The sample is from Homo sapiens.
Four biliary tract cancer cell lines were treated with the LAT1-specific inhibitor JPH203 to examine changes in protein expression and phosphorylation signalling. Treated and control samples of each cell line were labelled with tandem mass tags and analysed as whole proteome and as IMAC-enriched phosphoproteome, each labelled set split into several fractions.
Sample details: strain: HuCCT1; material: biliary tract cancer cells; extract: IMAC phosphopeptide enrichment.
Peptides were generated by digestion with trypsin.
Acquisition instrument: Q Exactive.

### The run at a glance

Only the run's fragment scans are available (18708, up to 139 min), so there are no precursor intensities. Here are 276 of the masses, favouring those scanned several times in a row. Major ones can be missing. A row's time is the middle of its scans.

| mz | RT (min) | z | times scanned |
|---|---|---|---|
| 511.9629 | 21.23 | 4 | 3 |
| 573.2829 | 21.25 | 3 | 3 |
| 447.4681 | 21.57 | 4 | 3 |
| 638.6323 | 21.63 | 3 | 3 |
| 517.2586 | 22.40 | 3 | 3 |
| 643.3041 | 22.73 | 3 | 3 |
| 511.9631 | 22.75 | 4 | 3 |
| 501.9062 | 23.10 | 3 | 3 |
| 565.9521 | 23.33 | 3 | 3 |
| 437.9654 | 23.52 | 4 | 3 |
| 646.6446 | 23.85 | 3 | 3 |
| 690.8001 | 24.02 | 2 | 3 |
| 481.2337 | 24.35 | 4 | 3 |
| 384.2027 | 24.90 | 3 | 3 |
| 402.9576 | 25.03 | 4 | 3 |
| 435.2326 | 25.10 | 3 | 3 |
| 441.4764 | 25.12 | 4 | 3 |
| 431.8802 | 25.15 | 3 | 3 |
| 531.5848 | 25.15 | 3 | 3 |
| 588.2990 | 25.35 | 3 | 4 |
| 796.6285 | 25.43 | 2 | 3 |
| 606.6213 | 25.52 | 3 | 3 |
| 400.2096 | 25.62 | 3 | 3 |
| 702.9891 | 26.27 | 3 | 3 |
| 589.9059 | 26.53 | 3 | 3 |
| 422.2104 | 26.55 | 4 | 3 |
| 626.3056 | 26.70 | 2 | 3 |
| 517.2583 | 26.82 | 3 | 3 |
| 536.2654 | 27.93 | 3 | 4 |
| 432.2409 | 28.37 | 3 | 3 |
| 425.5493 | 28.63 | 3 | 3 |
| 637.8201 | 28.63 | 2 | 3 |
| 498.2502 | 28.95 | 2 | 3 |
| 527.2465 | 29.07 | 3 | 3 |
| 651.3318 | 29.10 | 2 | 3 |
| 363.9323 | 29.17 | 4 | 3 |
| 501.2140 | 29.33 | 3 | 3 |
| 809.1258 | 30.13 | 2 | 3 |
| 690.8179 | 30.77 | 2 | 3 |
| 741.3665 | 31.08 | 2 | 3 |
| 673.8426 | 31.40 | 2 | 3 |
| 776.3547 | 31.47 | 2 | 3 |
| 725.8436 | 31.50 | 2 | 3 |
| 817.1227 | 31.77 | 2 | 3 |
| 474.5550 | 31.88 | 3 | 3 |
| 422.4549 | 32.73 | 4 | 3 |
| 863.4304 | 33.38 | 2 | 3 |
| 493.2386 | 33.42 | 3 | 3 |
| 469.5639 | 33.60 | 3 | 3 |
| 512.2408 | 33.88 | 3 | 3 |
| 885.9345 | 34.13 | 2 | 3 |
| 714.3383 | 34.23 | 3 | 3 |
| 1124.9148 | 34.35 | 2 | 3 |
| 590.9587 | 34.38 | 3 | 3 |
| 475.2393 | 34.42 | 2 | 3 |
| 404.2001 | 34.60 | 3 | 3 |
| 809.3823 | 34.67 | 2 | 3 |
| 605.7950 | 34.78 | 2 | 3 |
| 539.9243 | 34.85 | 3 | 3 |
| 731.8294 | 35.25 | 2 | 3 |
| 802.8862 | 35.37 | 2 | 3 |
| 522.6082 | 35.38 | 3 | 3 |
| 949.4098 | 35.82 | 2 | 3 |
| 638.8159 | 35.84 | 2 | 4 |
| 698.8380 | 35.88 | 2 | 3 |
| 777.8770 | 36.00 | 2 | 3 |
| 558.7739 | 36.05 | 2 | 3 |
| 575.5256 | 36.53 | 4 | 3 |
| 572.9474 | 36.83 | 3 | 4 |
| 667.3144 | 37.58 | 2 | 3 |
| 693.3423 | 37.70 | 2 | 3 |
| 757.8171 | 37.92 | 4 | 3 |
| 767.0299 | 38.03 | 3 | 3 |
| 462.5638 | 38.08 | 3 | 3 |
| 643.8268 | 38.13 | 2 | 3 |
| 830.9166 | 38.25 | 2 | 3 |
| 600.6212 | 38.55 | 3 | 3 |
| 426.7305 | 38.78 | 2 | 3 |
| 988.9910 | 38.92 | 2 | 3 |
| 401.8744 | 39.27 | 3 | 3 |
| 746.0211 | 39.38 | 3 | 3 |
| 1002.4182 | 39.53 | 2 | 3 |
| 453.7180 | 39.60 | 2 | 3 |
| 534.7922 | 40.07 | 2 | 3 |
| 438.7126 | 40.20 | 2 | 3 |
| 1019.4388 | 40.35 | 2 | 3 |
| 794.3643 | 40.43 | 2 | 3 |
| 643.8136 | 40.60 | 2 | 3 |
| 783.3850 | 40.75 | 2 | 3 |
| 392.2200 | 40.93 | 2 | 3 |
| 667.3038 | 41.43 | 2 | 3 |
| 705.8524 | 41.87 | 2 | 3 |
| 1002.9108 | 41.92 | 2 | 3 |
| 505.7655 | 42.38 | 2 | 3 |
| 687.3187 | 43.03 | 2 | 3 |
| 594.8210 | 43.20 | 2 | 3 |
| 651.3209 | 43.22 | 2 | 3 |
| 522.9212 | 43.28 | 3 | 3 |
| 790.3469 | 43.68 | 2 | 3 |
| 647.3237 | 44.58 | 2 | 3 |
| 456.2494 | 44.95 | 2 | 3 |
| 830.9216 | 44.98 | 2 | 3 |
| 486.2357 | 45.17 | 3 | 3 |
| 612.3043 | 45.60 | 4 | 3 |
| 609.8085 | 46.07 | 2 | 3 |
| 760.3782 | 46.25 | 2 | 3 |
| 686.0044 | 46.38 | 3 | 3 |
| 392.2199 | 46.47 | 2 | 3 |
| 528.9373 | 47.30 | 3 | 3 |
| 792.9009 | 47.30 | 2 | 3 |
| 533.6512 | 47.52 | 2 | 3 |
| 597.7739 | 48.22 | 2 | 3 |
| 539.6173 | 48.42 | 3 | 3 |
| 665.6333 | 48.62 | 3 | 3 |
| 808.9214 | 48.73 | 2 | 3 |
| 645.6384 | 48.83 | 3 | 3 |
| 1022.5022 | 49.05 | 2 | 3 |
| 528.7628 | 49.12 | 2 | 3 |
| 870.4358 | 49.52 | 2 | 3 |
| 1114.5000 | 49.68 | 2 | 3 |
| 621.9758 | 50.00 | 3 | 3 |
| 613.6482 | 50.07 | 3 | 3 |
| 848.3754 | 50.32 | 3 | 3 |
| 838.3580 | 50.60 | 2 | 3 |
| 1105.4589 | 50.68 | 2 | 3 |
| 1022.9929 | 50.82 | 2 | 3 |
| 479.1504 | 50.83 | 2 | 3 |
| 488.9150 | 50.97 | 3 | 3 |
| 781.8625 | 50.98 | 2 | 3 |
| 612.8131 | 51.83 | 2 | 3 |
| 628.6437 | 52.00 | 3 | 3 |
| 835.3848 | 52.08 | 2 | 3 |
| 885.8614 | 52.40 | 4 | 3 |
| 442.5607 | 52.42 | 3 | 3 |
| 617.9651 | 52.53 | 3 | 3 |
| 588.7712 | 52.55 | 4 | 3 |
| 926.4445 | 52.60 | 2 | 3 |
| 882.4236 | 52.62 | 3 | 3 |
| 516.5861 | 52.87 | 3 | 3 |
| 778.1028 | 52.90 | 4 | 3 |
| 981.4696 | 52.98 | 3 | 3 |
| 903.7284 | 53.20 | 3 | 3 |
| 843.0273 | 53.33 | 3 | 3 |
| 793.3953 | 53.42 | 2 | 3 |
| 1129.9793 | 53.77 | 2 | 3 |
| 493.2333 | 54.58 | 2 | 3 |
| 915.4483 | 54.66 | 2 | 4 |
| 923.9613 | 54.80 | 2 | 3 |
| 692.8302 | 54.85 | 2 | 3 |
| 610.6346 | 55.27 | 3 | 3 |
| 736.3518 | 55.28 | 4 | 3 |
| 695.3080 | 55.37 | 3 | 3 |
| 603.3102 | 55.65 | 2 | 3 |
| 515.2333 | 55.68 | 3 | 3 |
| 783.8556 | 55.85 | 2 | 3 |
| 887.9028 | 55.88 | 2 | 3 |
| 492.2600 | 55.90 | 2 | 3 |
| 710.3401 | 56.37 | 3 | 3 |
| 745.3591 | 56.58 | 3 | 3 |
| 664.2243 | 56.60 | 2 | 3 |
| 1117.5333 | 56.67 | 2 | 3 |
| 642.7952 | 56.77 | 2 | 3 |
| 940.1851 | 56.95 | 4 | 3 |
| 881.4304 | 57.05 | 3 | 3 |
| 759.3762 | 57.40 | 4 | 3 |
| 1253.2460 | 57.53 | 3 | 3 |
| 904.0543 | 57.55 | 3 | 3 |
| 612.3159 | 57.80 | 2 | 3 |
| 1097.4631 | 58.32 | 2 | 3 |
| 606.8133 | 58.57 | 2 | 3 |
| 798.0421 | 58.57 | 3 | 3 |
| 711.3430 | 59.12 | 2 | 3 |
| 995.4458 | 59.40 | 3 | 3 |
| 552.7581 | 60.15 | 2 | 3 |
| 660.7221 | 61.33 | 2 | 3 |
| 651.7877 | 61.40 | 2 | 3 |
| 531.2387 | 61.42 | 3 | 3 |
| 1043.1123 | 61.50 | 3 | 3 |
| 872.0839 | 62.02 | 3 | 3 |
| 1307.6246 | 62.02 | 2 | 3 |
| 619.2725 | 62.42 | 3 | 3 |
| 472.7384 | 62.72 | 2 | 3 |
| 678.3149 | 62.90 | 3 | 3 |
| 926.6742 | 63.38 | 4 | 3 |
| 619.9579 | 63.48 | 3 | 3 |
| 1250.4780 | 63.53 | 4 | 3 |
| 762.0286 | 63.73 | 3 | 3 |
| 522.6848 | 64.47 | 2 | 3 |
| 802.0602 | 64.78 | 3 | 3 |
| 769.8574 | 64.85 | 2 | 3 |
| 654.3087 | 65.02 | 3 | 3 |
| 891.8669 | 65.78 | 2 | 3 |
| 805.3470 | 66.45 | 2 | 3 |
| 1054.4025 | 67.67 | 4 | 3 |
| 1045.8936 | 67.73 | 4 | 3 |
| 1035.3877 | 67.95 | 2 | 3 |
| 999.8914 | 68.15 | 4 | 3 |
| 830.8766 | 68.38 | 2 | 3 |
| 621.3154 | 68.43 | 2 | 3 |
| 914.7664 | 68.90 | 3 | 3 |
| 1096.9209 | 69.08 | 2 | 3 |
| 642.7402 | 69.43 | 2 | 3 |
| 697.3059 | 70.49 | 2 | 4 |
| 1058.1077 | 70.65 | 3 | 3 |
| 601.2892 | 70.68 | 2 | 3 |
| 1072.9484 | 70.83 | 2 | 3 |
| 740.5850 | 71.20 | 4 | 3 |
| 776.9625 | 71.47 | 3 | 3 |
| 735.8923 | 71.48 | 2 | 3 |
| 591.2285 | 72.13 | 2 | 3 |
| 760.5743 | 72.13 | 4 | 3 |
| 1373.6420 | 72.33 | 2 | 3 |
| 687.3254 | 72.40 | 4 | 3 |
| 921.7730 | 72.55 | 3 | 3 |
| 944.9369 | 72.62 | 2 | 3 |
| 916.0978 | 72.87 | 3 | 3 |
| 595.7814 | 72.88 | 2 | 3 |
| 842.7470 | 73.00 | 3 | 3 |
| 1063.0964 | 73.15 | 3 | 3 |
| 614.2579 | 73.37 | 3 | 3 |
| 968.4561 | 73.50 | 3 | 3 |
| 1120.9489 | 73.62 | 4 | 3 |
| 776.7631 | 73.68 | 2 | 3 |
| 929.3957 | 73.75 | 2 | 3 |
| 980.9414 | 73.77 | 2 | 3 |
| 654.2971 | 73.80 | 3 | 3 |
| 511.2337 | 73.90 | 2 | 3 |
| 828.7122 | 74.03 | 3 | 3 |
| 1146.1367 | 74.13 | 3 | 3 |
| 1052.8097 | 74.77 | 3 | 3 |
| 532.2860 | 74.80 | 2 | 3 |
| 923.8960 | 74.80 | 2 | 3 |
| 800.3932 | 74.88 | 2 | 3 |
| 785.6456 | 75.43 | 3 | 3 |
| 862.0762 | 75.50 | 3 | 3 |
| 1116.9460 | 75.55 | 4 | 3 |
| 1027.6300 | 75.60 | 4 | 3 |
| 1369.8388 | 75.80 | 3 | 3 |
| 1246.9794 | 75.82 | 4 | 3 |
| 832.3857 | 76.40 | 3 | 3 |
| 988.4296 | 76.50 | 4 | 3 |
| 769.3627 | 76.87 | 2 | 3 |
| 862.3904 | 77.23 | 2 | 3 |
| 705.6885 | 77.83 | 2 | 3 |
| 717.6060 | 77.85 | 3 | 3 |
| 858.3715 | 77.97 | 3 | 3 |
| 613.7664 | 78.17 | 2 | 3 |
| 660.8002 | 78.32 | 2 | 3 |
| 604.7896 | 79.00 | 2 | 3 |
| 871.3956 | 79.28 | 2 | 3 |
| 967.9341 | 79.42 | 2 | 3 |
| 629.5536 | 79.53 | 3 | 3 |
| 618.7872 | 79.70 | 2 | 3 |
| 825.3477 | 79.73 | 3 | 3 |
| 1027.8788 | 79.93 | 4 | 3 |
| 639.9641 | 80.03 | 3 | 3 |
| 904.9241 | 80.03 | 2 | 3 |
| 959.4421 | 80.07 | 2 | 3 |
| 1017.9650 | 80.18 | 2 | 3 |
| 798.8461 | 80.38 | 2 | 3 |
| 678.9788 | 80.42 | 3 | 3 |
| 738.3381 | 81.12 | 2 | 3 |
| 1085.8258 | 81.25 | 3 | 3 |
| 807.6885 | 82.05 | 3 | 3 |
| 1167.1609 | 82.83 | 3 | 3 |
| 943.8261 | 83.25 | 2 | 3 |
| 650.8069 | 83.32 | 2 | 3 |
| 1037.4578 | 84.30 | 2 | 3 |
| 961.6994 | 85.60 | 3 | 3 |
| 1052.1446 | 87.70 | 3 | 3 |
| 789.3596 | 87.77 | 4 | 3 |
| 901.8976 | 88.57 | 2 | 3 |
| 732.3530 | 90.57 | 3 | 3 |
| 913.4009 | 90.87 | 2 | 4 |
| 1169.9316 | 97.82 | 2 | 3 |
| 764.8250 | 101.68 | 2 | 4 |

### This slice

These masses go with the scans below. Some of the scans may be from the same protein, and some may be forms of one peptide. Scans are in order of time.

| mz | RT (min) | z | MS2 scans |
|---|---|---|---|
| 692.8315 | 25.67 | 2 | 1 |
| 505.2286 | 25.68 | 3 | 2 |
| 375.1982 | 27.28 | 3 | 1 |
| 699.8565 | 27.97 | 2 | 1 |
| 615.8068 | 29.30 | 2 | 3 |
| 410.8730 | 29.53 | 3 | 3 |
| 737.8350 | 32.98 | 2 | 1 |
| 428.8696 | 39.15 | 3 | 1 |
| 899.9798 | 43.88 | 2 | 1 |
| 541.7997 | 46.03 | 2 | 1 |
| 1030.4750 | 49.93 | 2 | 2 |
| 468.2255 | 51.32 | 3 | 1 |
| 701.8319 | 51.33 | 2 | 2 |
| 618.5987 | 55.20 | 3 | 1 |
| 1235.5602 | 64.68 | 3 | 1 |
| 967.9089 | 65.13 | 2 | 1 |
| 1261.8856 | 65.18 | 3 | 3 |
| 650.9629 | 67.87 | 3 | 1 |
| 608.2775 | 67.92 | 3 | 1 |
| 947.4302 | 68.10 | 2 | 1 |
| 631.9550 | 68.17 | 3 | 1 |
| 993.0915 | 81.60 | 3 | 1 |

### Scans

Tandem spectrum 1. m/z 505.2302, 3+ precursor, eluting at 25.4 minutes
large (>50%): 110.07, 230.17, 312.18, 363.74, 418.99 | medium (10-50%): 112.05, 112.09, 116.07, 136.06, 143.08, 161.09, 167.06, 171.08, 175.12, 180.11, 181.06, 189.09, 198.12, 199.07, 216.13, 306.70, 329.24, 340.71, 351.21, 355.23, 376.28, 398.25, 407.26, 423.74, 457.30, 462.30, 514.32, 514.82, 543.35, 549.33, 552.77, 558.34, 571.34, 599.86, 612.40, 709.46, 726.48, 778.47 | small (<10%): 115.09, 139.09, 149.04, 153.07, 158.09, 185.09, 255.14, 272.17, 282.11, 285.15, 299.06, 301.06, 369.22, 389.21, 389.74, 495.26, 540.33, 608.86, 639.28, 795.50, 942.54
Annotation:
175.12	y1
312.18	y2
639.28	y5
329.24	b1
457.30	b2
514.32	b3
571.34	b4
158.09	y1-17
389.21	b6-98^2
495.26	b8-98^2
552.77	b9-98^2
543.35	a4
110.07	immonium H
112.09	immonium R-17
230.17	tag ion
Proposed peptide: (tmt)-VQGGHS(ph)PDDHR
Reliability: confident
Source protein: BCLAF1 and THRAP3 family member 3 (BCLAF3, A2AJT9)

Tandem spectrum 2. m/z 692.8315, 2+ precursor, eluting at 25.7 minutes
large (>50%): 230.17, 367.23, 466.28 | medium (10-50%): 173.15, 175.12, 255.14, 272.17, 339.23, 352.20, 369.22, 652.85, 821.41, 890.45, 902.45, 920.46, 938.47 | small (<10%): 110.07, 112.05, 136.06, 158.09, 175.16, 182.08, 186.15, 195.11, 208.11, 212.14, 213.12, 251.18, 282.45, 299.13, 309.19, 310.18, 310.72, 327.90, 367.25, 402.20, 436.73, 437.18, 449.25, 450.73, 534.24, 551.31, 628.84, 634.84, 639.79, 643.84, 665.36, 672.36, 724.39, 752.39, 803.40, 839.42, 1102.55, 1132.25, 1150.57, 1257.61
Annotation:
175.12	y1
272.17	y2
369.22	y3
466.28	y4
367.23	b1
551.31	b3
665.36	b5
752.39	b6
158.09	y1-17
255.14	y2-17
352.20	y3-17
449.25	y4-17
920.46	y10-98
821.41	b7-98
339.23	a1
724.39	a6
643.84	precursor-98^2
195.11	PP internal
299.13	PSGG internal
110.07	immonium H
230.17	tag ion
Proposed peptide: (tmt)-HPSGGSS(ph)PPPR
Reliability: confident
Source protein: Pleckstrin homology domain-containing family A member 7 (PLEKHA7, Q6IQ23)

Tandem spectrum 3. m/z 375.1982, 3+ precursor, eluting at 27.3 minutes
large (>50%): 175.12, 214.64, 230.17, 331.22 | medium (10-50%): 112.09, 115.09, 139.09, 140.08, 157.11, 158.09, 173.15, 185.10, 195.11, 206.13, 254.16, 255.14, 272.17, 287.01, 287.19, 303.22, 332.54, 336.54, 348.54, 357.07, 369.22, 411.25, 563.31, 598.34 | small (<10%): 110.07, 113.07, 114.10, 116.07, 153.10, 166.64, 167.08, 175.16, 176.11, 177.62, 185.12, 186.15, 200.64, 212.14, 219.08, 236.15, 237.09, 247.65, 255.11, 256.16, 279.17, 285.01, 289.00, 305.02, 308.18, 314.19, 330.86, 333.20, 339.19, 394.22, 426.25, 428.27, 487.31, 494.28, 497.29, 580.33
Annotation:
175.12	y1
214.64	y3^2
331.22	b1
428.27	b2
157.11	y1-18
158.09	y1-17
314.19	y2-17
411.25	y3-17
206.13	y3-17^2
256.16	y4-98^2
497.29	b3-18
598.34	b4-98
426.25	b6-98^2
303.22	a1
487.31	a3
112.09	immonium R-17
230.17	tag ion
Proposed peptide: (tmt)-TPST(ph)PRR
Reliability: possible
Other candidates: (tmt)-T(ph)PSTPRR, possible
Source protein: Sp110 nuclear body protein (SP110, Q9HB58)

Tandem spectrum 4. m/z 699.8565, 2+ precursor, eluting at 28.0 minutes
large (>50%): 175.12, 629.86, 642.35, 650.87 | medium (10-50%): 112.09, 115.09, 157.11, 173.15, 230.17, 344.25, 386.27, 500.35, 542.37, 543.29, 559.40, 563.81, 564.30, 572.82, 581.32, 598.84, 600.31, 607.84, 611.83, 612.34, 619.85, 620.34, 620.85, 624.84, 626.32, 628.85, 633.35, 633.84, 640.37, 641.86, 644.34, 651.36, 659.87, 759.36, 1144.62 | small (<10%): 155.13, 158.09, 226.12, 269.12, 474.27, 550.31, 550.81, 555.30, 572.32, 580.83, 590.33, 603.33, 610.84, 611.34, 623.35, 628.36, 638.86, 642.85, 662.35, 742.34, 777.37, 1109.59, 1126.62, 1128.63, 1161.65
Annotation:
175.12	y1
474.27	y4
386.27	b1
542.37	b2
157.11	y1-18
158.09	y1-17
543.29	y5-98
644.34	y6-98
759.36	y7-98
640.37	b3-17
1126.62	b8-98
563.81	b8-98^2
650.87	precursor-98^2
112.09	immonium R-17
230.17	tag ion
Proposed peptide: (tmt)-RRDTS(ph)GLER
Reliability: probable
Other candidates: (tmt)-RRDT(ph)SGLER, unlikely
Source protein: Pinin (PNN, Q9H307)

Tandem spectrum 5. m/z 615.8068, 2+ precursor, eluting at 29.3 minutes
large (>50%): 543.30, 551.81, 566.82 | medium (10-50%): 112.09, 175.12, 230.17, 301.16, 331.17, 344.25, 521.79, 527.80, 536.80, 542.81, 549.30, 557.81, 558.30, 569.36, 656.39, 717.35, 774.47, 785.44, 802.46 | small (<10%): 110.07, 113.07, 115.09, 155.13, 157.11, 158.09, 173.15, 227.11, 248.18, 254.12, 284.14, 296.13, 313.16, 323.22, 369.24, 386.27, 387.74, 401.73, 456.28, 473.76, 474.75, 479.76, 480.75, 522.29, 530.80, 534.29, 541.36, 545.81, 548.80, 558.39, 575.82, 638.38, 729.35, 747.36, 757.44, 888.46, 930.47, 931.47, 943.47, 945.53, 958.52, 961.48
Annotation:
175.12	y1
386.27	b1
802.46	b5
401.73	b5^2
157.11	y1-18
158.09	y1-17
331.17	y3-98
747.36	y7-98
456.28	b2-17
569.36	b3-17
656.39	b4-17
785.44	b5-17
958.52	b7-98
479.76	b7-98^2
558.39	a3
774.47	a5
566.82	precursor-98^2
112.09	immonium R-17
230.17	tag ion
Proposed peptide: (tmt)-RSISESS(ph)R
Reliability: likely
Other candidates: (tmt)-RSISES(ph)SR, unlikely
Source protein: Pinin (PNN, Q9H307)

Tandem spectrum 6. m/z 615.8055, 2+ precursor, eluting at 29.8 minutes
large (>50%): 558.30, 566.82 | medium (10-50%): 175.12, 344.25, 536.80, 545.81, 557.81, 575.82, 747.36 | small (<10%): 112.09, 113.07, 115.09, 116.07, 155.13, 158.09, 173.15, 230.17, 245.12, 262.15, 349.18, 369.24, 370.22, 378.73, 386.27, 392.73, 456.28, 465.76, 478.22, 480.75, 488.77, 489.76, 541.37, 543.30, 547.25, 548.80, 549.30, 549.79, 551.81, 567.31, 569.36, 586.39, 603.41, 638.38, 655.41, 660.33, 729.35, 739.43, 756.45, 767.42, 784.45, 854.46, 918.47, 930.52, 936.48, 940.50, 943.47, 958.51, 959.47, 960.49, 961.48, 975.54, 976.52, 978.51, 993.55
Annotation:
175.12	y1
262.15	y2
349.18	y3
478.22	y4
386.27	b1
586.39	b3
158.09	y1-17
245.12	y2-17
547.25	y5-98
660.33	y6-98
747.36	y7-98
456.28	b2-17
569.36	b3-17
655.41	b4-98
784.45	b5-98
392.73	b5-98^2
958.51	b7-98
566.82	precursor-98^2
112.09	immonium R-17
230.17	tag ion
Proposed peptide: (tmt)-RSIS(ph)ESSR
Reliability: confident
Source protein: Pinin (PNN, Q9H307)

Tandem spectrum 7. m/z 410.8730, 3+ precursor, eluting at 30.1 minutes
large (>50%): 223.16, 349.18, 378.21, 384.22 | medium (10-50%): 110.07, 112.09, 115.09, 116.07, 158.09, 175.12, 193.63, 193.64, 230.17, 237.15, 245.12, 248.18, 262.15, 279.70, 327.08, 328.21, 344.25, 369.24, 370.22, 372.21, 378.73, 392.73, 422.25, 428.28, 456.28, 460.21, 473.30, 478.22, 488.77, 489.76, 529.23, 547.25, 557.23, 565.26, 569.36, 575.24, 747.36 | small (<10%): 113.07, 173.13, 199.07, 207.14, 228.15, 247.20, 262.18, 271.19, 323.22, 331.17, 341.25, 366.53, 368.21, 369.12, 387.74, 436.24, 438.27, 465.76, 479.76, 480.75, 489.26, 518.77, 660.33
The same neutral mass as scan 6, at another charge and at about the same time. Shared peaks include scan 6's y1, y2, y3 and y4.
Annotation:
175.12	y1
262.15	y2
349.18	y3
478.22	y4
193.64	b1^2
473.30	b2
237.15	b2^2
158.09	y1-17
245.12	y2-17
331.17	y3-18
460.21	y4-18
547.25	y5-98
660.33	y6-98
747.36	y7-98
456.28	b2-17
228.15	b2-18^2
569.36	b3-17
328.21	b4-98^2
392.73	b5-98^2
436.24	b6-98^2
479.76	b7-98^2
378.21	precursor-98^3
112.09	immonium R-17
230.17	tag ion
Proposed peptide: (tmt)-RSIS(ph)ESSR
Reliability: confident
Source protein: Pinin (PNN, Q9H307)

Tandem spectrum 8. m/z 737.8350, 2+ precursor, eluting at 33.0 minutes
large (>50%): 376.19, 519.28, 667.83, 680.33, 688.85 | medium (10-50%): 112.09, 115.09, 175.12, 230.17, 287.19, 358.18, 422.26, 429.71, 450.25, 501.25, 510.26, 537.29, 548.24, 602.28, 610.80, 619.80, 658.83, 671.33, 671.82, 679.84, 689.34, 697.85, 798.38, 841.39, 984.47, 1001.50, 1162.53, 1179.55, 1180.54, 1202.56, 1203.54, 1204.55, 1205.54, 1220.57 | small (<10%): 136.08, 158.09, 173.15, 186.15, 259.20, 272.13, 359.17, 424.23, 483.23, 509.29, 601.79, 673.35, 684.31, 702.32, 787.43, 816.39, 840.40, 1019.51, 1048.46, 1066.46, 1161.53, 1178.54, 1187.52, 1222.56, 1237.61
Annotation:
175.12	y1
376.19	y3
548.24	y5
429.71	y8^2
287.19	b1
450.25	b2
158.09	y1-17
272.13	y2-17
358.18	y3-18
359.17	y3-17
840.40	y8-18
841.39	y8-17
519.28	b3-98
673.35	b5-98
1001.50	b8-98
501.25	b8-98^2
601.79	b10-98^2
259.20	a1
422.26	a2
688.85	precursor-98^2
483.23	PGRGD internal
112.09	immonium R-17
136.08	immonium Y
230.17	tag ion
Proposed peptide: (tmt)-GYS(ph)PGRGDSNR
Reliability: confident
Source protein: BCLAF1 and THRAP3 family member 3 (BCLAF3, A2AJT9)

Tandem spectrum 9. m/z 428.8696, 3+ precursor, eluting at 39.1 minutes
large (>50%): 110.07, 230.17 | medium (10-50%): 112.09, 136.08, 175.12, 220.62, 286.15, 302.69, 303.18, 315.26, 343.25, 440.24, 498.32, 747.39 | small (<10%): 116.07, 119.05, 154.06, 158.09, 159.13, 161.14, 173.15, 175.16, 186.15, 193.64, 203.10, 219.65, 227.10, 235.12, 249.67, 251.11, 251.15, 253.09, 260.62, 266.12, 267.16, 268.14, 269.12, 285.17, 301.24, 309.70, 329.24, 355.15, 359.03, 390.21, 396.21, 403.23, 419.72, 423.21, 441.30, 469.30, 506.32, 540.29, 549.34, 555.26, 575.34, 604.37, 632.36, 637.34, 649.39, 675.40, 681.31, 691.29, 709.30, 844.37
Annotation:
175.12	y1
303.18	y2
440.24	y3
220.62	y3^2
555.26	y4
343.25	b1
506.32	b2
158.09	y1-17
285.17	y2-18
286.15	y2-17
423.21	y3-17
681.31	y6-98
844.37	y7-98
575.34	b3-98
632.36	b4-98
747.39	b5-98
315.26	a1
396.21	precursor-98^3
253.09	DH internal
266.12	HQ internal
110.07	immonium H
112.09	immonium R-17
136.08	immonium Y
230.17	tag ion
Proposed peptide: (tmt)-LYS(ph)GDHQR
Reliability: confident
Source protein: Pleckstrin homology domain-containing family A member 7 (PLEKHA7, Q6IQ23)

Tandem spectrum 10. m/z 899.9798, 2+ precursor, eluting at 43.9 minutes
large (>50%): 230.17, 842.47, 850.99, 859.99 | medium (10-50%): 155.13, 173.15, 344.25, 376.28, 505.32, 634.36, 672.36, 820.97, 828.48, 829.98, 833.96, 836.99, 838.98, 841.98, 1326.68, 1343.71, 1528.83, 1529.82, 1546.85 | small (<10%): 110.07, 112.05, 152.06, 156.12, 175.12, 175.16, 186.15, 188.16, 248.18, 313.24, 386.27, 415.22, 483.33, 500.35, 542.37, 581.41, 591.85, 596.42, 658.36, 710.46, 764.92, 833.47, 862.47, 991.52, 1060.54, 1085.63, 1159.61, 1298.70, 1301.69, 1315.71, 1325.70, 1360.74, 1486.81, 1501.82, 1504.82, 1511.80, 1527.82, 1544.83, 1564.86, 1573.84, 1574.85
Annotation:
376.28	y1
505.32	y2
634.36	y3
862.47	y5
991.52	y6
386.27	b1
542.37	b2
1060.54	y7-98
1159.61	y8-98
1315.71	y9-98
658.36	y9-98^2
710.46	b4-98
1325.70	b9-98
850.99	precursor-98^2
230.17	tag ion
Proposed peptide: (tmt)-RRVS(ph)EVEEEK(tmt)
Reliability: confident
Source protein: U4/U6.U5 tri-snRNP-associated protein 1 (SART1, O43290)

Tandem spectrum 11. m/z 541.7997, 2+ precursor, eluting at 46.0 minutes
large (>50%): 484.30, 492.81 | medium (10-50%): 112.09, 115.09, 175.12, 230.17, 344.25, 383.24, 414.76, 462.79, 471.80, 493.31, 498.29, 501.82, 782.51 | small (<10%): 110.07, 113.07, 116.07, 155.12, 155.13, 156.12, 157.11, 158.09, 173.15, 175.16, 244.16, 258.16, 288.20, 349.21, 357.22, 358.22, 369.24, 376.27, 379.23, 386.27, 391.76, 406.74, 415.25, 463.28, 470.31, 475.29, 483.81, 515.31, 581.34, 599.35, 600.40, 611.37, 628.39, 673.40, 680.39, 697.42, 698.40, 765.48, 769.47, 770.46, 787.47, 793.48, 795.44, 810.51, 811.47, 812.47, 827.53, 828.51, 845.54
Annotation: none
Proposed peptide: unassigned

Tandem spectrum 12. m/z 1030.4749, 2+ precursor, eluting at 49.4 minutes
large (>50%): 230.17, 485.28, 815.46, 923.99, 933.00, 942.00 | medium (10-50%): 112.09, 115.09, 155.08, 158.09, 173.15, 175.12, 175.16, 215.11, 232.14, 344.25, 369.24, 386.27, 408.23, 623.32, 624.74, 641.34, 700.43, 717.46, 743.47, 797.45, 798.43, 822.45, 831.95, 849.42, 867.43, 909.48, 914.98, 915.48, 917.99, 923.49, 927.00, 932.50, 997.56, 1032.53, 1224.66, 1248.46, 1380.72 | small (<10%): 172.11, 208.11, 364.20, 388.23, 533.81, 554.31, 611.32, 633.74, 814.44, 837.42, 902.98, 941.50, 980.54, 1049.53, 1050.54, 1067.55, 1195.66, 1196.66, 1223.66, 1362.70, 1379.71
Annotation:
175.12	y1
232.14	y2
388.23	y4
485.28	y5
386.27	b1
700.43	b4
815.46	b5
158.09	y1-17
215.11	y2-17
554.31	y6-98
641.34	y7-98
867.43	y9-98
797.45	b5-18
798.43	b5-17
997.56	b7-98
1223.66	b9-98
112.09	immonium R-17
230.17	tag ion
1224.66	b9-98 M+1
Proposed peptide: (tmt)-RVTNDIS(ph)PESS(ph)PGVGR
Reliability: probable
Source protein: Pericentriolar material 1 protein (PCM1, Q15154)

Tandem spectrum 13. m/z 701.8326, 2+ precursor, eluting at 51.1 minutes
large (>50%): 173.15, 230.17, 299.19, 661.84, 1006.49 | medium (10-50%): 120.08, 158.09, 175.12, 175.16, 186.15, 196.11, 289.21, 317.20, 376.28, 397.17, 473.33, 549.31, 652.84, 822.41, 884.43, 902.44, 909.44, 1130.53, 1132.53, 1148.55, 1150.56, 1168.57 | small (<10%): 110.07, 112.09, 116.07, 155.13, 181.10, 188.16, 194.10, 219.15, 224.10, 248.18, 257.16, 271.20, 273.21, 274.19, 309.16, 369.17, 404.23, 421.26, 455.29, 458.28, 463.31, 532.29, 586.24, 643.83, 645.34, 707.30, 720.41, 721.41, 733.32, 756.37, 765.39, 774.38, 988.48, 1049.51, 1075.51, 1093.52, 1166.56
Annotation:
175.12	y1
274.19	y2
421.26	y3
549.31	y4
765.39	y6
822.41	y7
909.44	y8
1006.49	y9
397.17	b1
158.09	y1-17
257.16	y2-17
404.23	y3-17
532.29	y4-17
988.48	y9-18
707.30	b5-18
756.37	b6-98
884.43	b7-98
369.17	a1
652.84	precursor-98^2
586.24	PSGSEQ internal
112.09	immonium R-17
120.08	immonium F
230.17	tag ion
Proposed peptide: (tmt)-S(ph)PSGSEQFVR
Reliability: confident
Source protein: Zinc finger protein 185 (ZNF185, O15231)

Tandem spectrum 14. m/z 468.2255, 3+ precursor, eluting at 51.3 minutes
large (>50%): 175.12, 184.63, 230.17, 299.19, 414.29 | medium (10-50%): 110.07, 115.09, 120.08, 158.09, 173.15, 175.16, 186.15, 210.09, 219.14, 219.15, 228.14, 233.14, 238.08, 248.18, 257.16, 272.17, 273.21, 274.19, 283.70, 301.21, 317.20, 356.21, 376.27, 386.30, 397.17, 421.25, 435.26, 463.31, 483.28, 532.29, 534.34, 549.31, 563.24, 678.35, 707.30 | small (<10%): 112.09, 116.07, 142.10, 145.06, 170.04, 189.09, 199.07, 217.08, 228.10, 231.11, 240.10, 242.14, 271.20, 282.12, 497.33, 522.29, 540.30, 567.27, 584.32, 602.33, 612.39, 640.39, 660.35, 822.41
Same neutral mass as scan 13, in a different charge state and at about the same time. Shared peaks include that scan's b1, y1, y2, y3, y4 and y7.
Annotation:
175.12	y1
274.19	y2
421.25	y3
549.31	y4
678.35	y5
822.41	y7
397.17	b1
158.09	y1-17
257.16	y2-17
532.29	y4-17
660.35	y5-18
483.28	b3-98
563.24	b3-18
540.30	b4-98
707.30	b5-18
112.09	immonium R-17
120.08	immonium F
230.17	tag ion
Proposed peptide: (tmt)-S(ph)PSGSEQFVR
Reliability: confident
Source protein: Zinc finger protein 185 (ZNF185, O15231)

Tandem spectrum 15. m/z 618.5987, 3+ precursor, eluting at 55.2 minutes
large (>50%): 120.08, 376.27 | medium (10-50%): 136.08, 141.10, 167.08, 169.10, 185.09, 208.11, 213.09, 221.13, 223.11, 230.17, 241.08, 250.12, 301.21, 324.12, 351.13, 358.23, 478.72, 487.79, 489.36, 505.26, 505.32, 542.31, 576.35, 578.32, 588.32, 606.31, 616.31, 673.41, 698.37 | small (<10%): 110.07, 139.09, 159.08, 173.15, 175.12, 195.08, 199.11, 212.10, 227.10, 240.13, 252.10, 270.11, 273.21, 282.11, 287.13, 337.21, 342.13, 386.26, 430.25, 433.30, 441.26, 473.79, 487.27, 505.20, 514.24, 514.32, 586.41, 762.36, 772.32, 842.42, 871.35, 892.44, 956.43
Annotation:
223.11	y2
301.21	b1
358.23	b2
505.26	b3
606.31	b4
441.26	b3-64
542.31	b4-64
762.36	b6-98
273.21	a1
578.32	a4
287.13	TGQ internal
120.08	immonium F
230.17	tag ion
Proposed peptide: (tmt)-AGM(ox)TSS(ph)PDATTGQTFG
Reliability: possible
Other candidates: (tmt)-AGM(ox)TS(ph)SPDATTGQTFG, unlikely
Source protein: Zinc finger protein 148 (ZNF148, Q9UQR1)

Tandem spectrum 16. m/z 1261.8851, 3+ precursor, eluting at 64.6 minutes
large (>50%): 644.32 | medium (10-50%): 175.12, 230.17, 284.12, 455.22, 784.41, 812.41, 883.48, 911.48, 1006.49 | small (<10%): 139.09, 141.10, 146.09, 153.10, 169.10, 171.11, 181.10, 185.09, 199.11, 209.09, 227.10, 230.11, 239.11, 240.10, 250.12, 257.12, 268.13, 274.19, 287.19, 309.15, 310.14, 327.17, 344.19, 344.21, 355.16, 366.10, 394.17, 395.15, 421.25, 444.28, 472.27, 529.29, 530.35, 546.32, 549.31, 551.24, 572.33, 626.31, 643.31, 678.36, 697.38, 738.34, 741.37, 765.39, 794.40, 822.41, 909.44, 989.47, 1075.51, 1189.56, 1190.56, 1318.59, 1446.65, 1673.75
Annotation:
175.12	y1
274.19	y2
421.25	y3
549.31	y4
678.36	y5
765.39	y6
822.41	y7
909.44	y8
455.22	y8^2
1006.49	y9
287.19	b1
344.21	b2
472.27	b3
529.29	b4
644.32	b5
741.37	b6
812.41	b7
911.48	b8
989.47	y9-17
1075.51	y10-98
1189.56	y11-98
626.31	b5-18
794.40	b7-18
444.28	a3
784.41	a7
883.48	a8
141.10	PA-28 internal
169.10	PA internal
171.11	AV internal
181.10	PT-18 internal
185.09	PS internal
199.11	PT internal
209.09	PE-18 internal
227.10	PE internal
230.11	TQ internal
257.12	QQ internal
284.12	DPA internal
309.15	PTQ-18 internal
327.17	PTQ internal
355.16	PEQ internal
366.10	PST(ph) internal
230.17	tag ion
1190.56	y11-98 M+1
Proposed peptide: (tmt)-GGQGDPAVPTQQPADPST(ph)PEQQNS(ph)PSGSEQFVR picked at isotope +1
Reliability: possible
Other candidates: (tmt)-GGQGDPAVPTQQPADPS(ph)TPEQQNS(ph)PSGSEQFVR picked at isotope +1, unlikely; (tmt)-GGQGDPAVPTQQPADPS(ph)T(ph)PEQQNSPSGSEQFVR picked at isotope +1, unlikely; (tmt)-GGQGDPAVPT(ph)QQPADPST(ph)PEQQNSPSGSEQFVR picked at isotope +1, unlikely
Source protein: Zinc finger protein 185 (ZNF185, O15231)

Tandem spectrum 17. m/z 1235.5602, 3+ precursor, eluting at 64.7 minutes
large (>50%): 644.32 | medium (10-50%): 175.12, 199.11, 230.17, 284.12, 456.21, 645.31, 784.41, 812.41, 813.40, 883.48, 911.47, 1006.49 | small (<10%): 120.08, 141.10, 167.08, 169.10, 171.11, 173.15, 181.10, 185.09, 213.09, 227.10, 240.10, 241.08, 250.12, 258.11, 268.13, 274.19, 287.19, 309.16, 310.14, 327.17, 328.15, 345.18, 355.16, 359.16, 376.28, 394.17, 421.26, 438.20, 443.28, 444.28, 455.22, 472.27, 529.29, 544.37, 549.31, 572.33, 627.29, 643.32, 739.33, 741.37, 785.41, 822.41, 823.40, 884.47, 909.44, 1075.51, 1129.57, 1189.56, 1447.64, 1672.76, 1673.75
Annotation:
175.12	y1
274.19	y2
421.26	y3
549.31	y4
822.41	y7
909.44	y8
455.22	y8^2
1006.49	y9
287.19	b1
472.27	b3
529.29	b4
644.32	b5
741.37	b6
812.41	b7
911.47	b8
1075.51	y10-98
1189.56	y11-98
627.29	b5-17
444.28	a3
784.41	a7
883.48	a8
141.10	PA-28 internal
167.08	PS-18 internal
169.10	PA internal
171.11	AV internal
181.10	PT-18 internal
185.09	PS internal
199.11	PT internal
213.09	DP internal
227.10	PE internal
240.10	EQ-18 internal
258.11	EQ internal
284.12	DPA internal
309.16	PTQ-18 internal
310.14	TPE-18 internal
327.17	PTQ internal
328.15	TPE internal
355.16	PEQ internal
456.21	TPEQ internal
120.08	immonium F
230.17	tag ion
Proposed peptide: (tmt)-GGQGDPAVPTQQPADPSTPEQQNS(ph)PSGSEQFVR picked at isotope +2
Reliability: possible
Other candidates: (tmt)-GGQGDPAVPTQQPADPSTPEQQ(deam)NS(ph)PSGSEQFVR picked at isotope +1, unlikely; (tmt)-GGQGDPAVPTQQPADPSTPEQ(deam)QNS(ph)PSGSEQFVR picked at isotope +1, unlikely
Source protein: Zinc finger protein 185 (ZNF185, O15231)

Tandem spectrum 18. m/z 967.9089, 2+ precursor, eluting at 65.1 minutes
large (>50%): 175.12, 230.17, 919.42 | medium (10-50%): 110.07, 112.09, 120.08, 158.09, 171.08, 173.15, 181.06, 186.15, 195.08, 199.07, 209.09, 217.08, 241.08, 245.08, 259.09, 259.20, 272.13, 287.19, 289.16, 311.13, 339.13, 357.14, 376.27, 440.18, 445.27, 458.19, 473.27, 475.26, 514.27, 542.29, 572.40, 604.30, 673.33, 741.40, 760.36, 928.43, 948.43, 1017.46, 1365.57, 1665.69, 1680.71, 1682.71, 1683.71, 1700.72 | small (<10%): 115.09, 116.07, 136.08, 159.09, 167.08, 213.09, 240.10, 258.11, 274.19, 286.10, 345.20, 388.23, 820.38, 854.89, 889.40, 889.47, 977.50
Annotation:
175.12	y1
289.16	y3
388.23	y4
475.26	y5
604.30	y6
820.38	y8
948.43	y9
287.19	b1
473.27	b2
158.09	y1-17
272.13	y3-17
542.29	b3-98
673.33	b4-98
760.36	b5-98
889.40	b6-98
1017.46	b7-98
259.20	a1
445.27	a2
112.09	immonium R-17
159.09	immonium W
230.17	tag ion
Proposed peptide: (tmt)-GWS(ph)MSEQSEESVGGR
Reliability: probable
Other candidates: (tmt)-GWSMS(ph)EQSEESVGGR, unlikely
Source protein: LIM domain and actin-binding protein 1 (LIMA1, Q9UHB6)

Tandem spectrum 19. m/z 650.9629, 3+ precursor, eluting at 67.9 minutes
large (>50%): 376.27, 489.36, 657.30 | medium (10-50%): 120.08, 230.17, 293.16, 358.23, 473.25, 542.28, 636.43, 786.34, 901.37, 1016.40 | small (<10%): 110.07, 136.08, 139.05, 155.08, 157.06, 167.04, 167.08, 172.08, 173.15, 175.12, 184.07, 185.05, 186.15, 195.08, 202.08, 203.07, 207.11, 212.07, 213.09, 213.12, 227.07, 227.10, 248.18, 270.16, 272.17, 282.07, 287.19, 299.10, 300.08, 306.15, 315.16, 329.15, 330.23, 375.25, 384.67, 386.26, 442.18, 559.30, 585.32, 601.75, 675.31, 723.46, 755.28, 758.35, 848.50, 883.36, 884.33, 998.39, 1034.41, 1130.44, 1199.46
Annotation:
376.27	y1
489.36	y2
636.43	y3
723.46	y4
287.19	b1
358.23	b2
473.25	b3
755.28	b5
884.33	b6
542.28	b4-98
657.30	b5-98
786.34	b6-98
901.37	b7-98
1016.40	b8-98
1130.44	b9-98
330.23	a2
184.07	NS-18 internal
202.08	NS internal
120.08	immonium F
230.17	tag ion
Proposed peptide: (tmt)-GADS(ph)DEDDNSFLK(tmt)
Reliability: confident
Source protein: LIM domain and actin-binding protein 1 (LIMA1, Q9UHB6)

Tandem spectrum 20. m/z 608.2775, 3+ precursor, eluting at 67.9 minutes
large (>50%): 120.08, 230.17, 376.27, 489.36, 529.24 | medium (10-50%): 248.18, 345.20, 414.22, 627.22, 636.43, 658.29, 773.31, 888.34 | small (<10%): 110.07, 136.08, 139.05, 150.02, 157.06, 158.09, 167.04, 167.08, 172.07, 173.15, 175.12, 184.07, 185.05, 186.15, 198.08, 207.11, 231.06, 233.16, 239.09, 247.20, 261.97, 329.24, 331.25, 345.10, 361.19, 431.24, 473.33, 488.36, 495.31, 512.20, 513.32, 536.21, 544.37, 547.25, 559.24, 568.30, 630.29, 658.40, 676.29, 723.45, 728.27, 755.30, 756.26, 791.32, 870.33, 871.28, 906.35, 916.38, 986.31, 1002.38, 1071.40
Compared with scan 19, the neutral mass is about 128.06 Da lighter. The peaks in common include scan 19's y1, y2, y3 and y4. Moved by the same mass: that scan's b3 to 345.20 (b1 here), b5 to 627.22 (b3 here), b6 to 756.26 (b4 here).
Annotation:
376.27	y1
489.36	y2
636.43	y3
723.45	y4
345.20	b1
512.20	b2
627.22	b3
756.26	b4
871.28	b5
986.31	b6
414.22	b2-98
529.24	b3-98
658.29	b4-98
773.31	b5-98
888.34	b6-98
1002.38	b7-98
728.27	a4
231.06	DD internal
120.08	immonium F
230.17	tag ion
Proposed peptide: (tmt)-DS(ph)DEDDNSFLK(tmt)
Reliability: confident
Source protein: LIM domain and actin-binding protein 1 (LIMA1, Q9UHB6)

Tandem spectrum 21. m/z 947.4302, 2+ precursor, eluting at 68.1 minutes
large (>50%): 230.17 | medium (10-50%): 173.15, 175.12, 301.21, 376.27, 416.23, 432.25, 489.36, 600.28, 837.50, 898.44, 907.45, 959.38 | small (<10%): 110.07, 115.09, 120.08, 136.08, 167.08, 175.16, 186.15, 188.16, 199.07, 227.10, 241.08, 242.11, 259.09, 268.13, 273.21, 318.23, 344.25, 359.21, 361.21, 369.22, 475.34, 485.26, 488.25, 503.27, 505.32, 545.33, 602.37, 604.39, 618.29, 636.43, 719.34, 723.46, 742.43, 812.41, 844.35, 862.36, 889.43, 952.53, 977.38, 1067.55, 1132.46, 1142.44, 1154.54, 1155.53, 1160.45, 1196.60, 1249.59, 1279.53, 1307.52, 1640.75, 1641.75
Against scan 19, the neutral mass is about 57.02 Da lighter. The peaks in common include that scan's y1, y2, y3 and y4. Moved by the same mass: scan 19's b2 to 301.21 (b1 here), b3 to 416.23 (b2 here).
Annotation:
376.27	y1
489.36	y2
636.43	y3
723.46	y4
837.50	y5
952.53	y6
1067.55	y7
1196.60	y8
301.21	b1
416.23	b2
485.26	b3-98
600.28	b4-98
844.35	b6-98
959.38	b7-98
1160.45	b9-98
1307.52	b10-98
273.21	a1
898.44	precursor-98^2
120.08	immonium F
230.17	tag ion
Proposed peptide: (tmt)-ADS(ph)DEDDNSFLK(tmt)
Reliability: confident
Source protein: LIM domain and actin-binding protein 1 (LIMA1, Q9UHB6)

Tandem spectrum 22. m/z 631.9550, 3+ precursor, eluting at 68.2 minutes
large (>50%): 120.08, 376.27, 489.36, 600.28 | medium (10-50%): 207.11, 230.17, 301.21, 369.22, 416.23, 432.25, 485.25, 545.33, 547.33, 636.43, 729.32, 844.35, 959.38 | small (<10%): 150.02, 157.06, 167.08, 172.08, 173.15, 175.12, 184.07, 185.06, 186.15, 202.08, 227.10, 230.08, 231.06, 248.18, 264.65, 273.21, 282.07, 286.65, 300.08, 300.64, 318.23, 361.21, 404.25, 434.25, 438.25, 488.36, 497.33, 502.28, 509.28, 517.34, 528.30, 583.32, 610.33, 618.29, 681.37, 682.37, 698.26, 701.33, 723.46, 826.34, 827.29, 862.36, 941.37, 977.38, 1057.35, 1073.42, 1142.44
Same neutral mass as scan 21, at another charge and at about the same time. Recurring here: that scan's b1, b2, y1, y2, y3 and y4.
Annotation:
376.27	y1
489.36	y2
636.43	y3
723.46	y4
301.21	b1
416.23	b2
698.26	b4
827.29	b5
1057.35	b7
485.25	b3-98
600.28	b4-98
729.32	b5-98
844.35	b6-98
959.38	b7-98
1073.42	b8-98
273.21	a1
184.07	NS-18 internal
202.08	NS internal
230.08	DN internal
231.06	DD internal
120.08	immonium F
230.17	tag ion
Proposed peptide: (tmt)-ADS(ph)DEDDNSFLK(tmt)
Reliability: confident
Source protein: LIM domain and actin-binding protein 1 (LIMA1, Q9UHB6)

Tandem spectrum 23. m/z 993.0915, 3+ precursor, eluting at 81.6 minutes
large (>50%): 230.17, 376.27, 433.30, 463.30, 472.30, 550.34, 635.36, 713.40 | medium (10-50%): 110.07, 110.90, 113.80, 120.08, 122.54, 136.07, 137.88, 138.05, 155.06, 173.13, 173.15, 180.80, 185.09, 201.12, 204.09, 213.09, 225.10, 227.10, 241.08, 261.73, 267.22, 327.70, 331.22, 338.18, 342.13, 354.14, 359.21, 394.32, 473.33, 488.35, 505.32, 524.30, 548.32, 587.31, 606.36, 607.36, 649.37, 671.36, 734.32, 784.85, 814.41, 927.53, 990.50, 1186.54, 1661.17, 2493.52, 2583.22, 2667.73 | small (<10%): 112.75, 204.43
Annotation: none
Proposed peptide: unassigned

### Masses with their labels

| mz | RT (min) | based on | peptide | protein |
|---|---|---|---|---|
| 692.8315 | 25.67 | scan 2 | (tmt)-HPSGGSS(ph)PPPR | PLEKHA7 |
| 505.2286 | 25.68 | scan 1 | (tmt)-VQGGHS(ph)PDDHR | BCLAF3 |
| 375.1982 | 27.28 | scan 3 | (tmt)-TPST(ph)PRR (site uncertain) | SP110 |
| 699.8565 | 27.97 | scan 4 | (tmt)-RRDTS(ph)GLER (site uncertain) | PNN |
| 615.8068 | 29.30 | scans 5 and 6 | (tmt)-RSIS(ph)ESSR | PNN |
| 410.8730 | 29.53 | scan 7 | (tmt)-RSIS(ph)ESSR | PNN |
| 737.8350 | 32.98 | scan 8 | (tmt)-GYS(ph)PGRGDSNR | BCLAF3 |
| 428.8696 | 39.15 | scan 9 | (tmt)-LYS(ph)GDHQR | PLEKHA7 |
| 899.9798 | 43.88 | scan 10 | (tmt)-RRVS(ph)EVEEEK(tmt) | SART1 |
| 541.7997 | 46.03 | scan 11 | no label | - |
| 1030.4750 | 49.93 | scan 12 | (tmt)-RVTNDIS(ph)PESS(ph)PGVGR | PCM1 |
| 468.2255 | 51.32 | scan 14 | (tmt)-S(ph)PSGSEQFVR | ZNF185 |
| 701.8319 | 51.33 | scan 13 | (tmt)-S(ph)PSGSEQFVR | ZNF185 |
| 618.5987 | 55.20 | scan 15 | (tmt)-AGM(ox)TSS(ph)PDATTGQTFG (site uncertain) | ZNF148 |
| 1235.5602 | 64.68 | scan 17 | (tmt)-GGQGDPAVPTQQPADPSTPEQQNS(ph)PSGSEQFVR picked at isotope +2 (uncertain) | ZNF185 |
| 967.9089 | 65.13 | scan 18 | (tmt)-GWS(ph)MSEQSEESVGGR (site uncertain) | LIMA1 |
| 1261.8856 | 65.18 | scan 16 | (tmt)-GGQGDPAVPTQQPADPST(ph)PEQQNS(ph)PSGSEQFVR picked at isotope +1 (site uncertain) | ZNF185 |
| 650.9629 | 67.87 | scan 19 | (tmt)-GADS(ph)DEDDNSFLK(tmt) | LIMA1 |
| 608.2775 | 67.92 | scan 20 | (tmt)-DS(ph)DEDDNSFLK(tmt) | LIMA1 |
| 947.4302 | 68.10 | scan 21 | (tmt)-ADS(ph)DEDDNSFLK(tmt) | LIMA1 |
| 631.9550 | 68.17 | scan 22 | (tmt)-ADS(ph)DEDDNSFLK(tmt) | LIMA1 |
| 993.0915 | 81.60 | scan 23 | no label | - |

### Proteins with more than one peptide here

- Scans 1 and 8: 2 peptides of BCLAF1 and THRAP3 family member 3 (BCLAF3, A2AJT9). These scans cover residues 98-108 and 134-144 of its 711 residues.
- Scans 2 and 9: 2 peptides of Pleckstrin homology domain-containing family A member 7 (PLEKHA7, Q6IQ23). These scans cover residues 479-489 and 1061-1068 of its 1121 residues.
- Scans 4, 5, 6 and 7: 2 peptides of Pinin (PNN, Q9H307). These scans cover residues 654-662 and 689-696 of its 717 residues.
- Scans 13, 14, 16 and 17: 2 peptides of Zinc finger protein 185 (ZNF185, O15231). These scans cover residues 496-528 of its 689 residues.
- Scans 18, 19, 20, 21 and 22: 4 peptides of LIM domain and actin-binding protein 1 (LIMA1, Q9UHB6). These scans cover residues 615-629 and 683-695 of its 759 residues.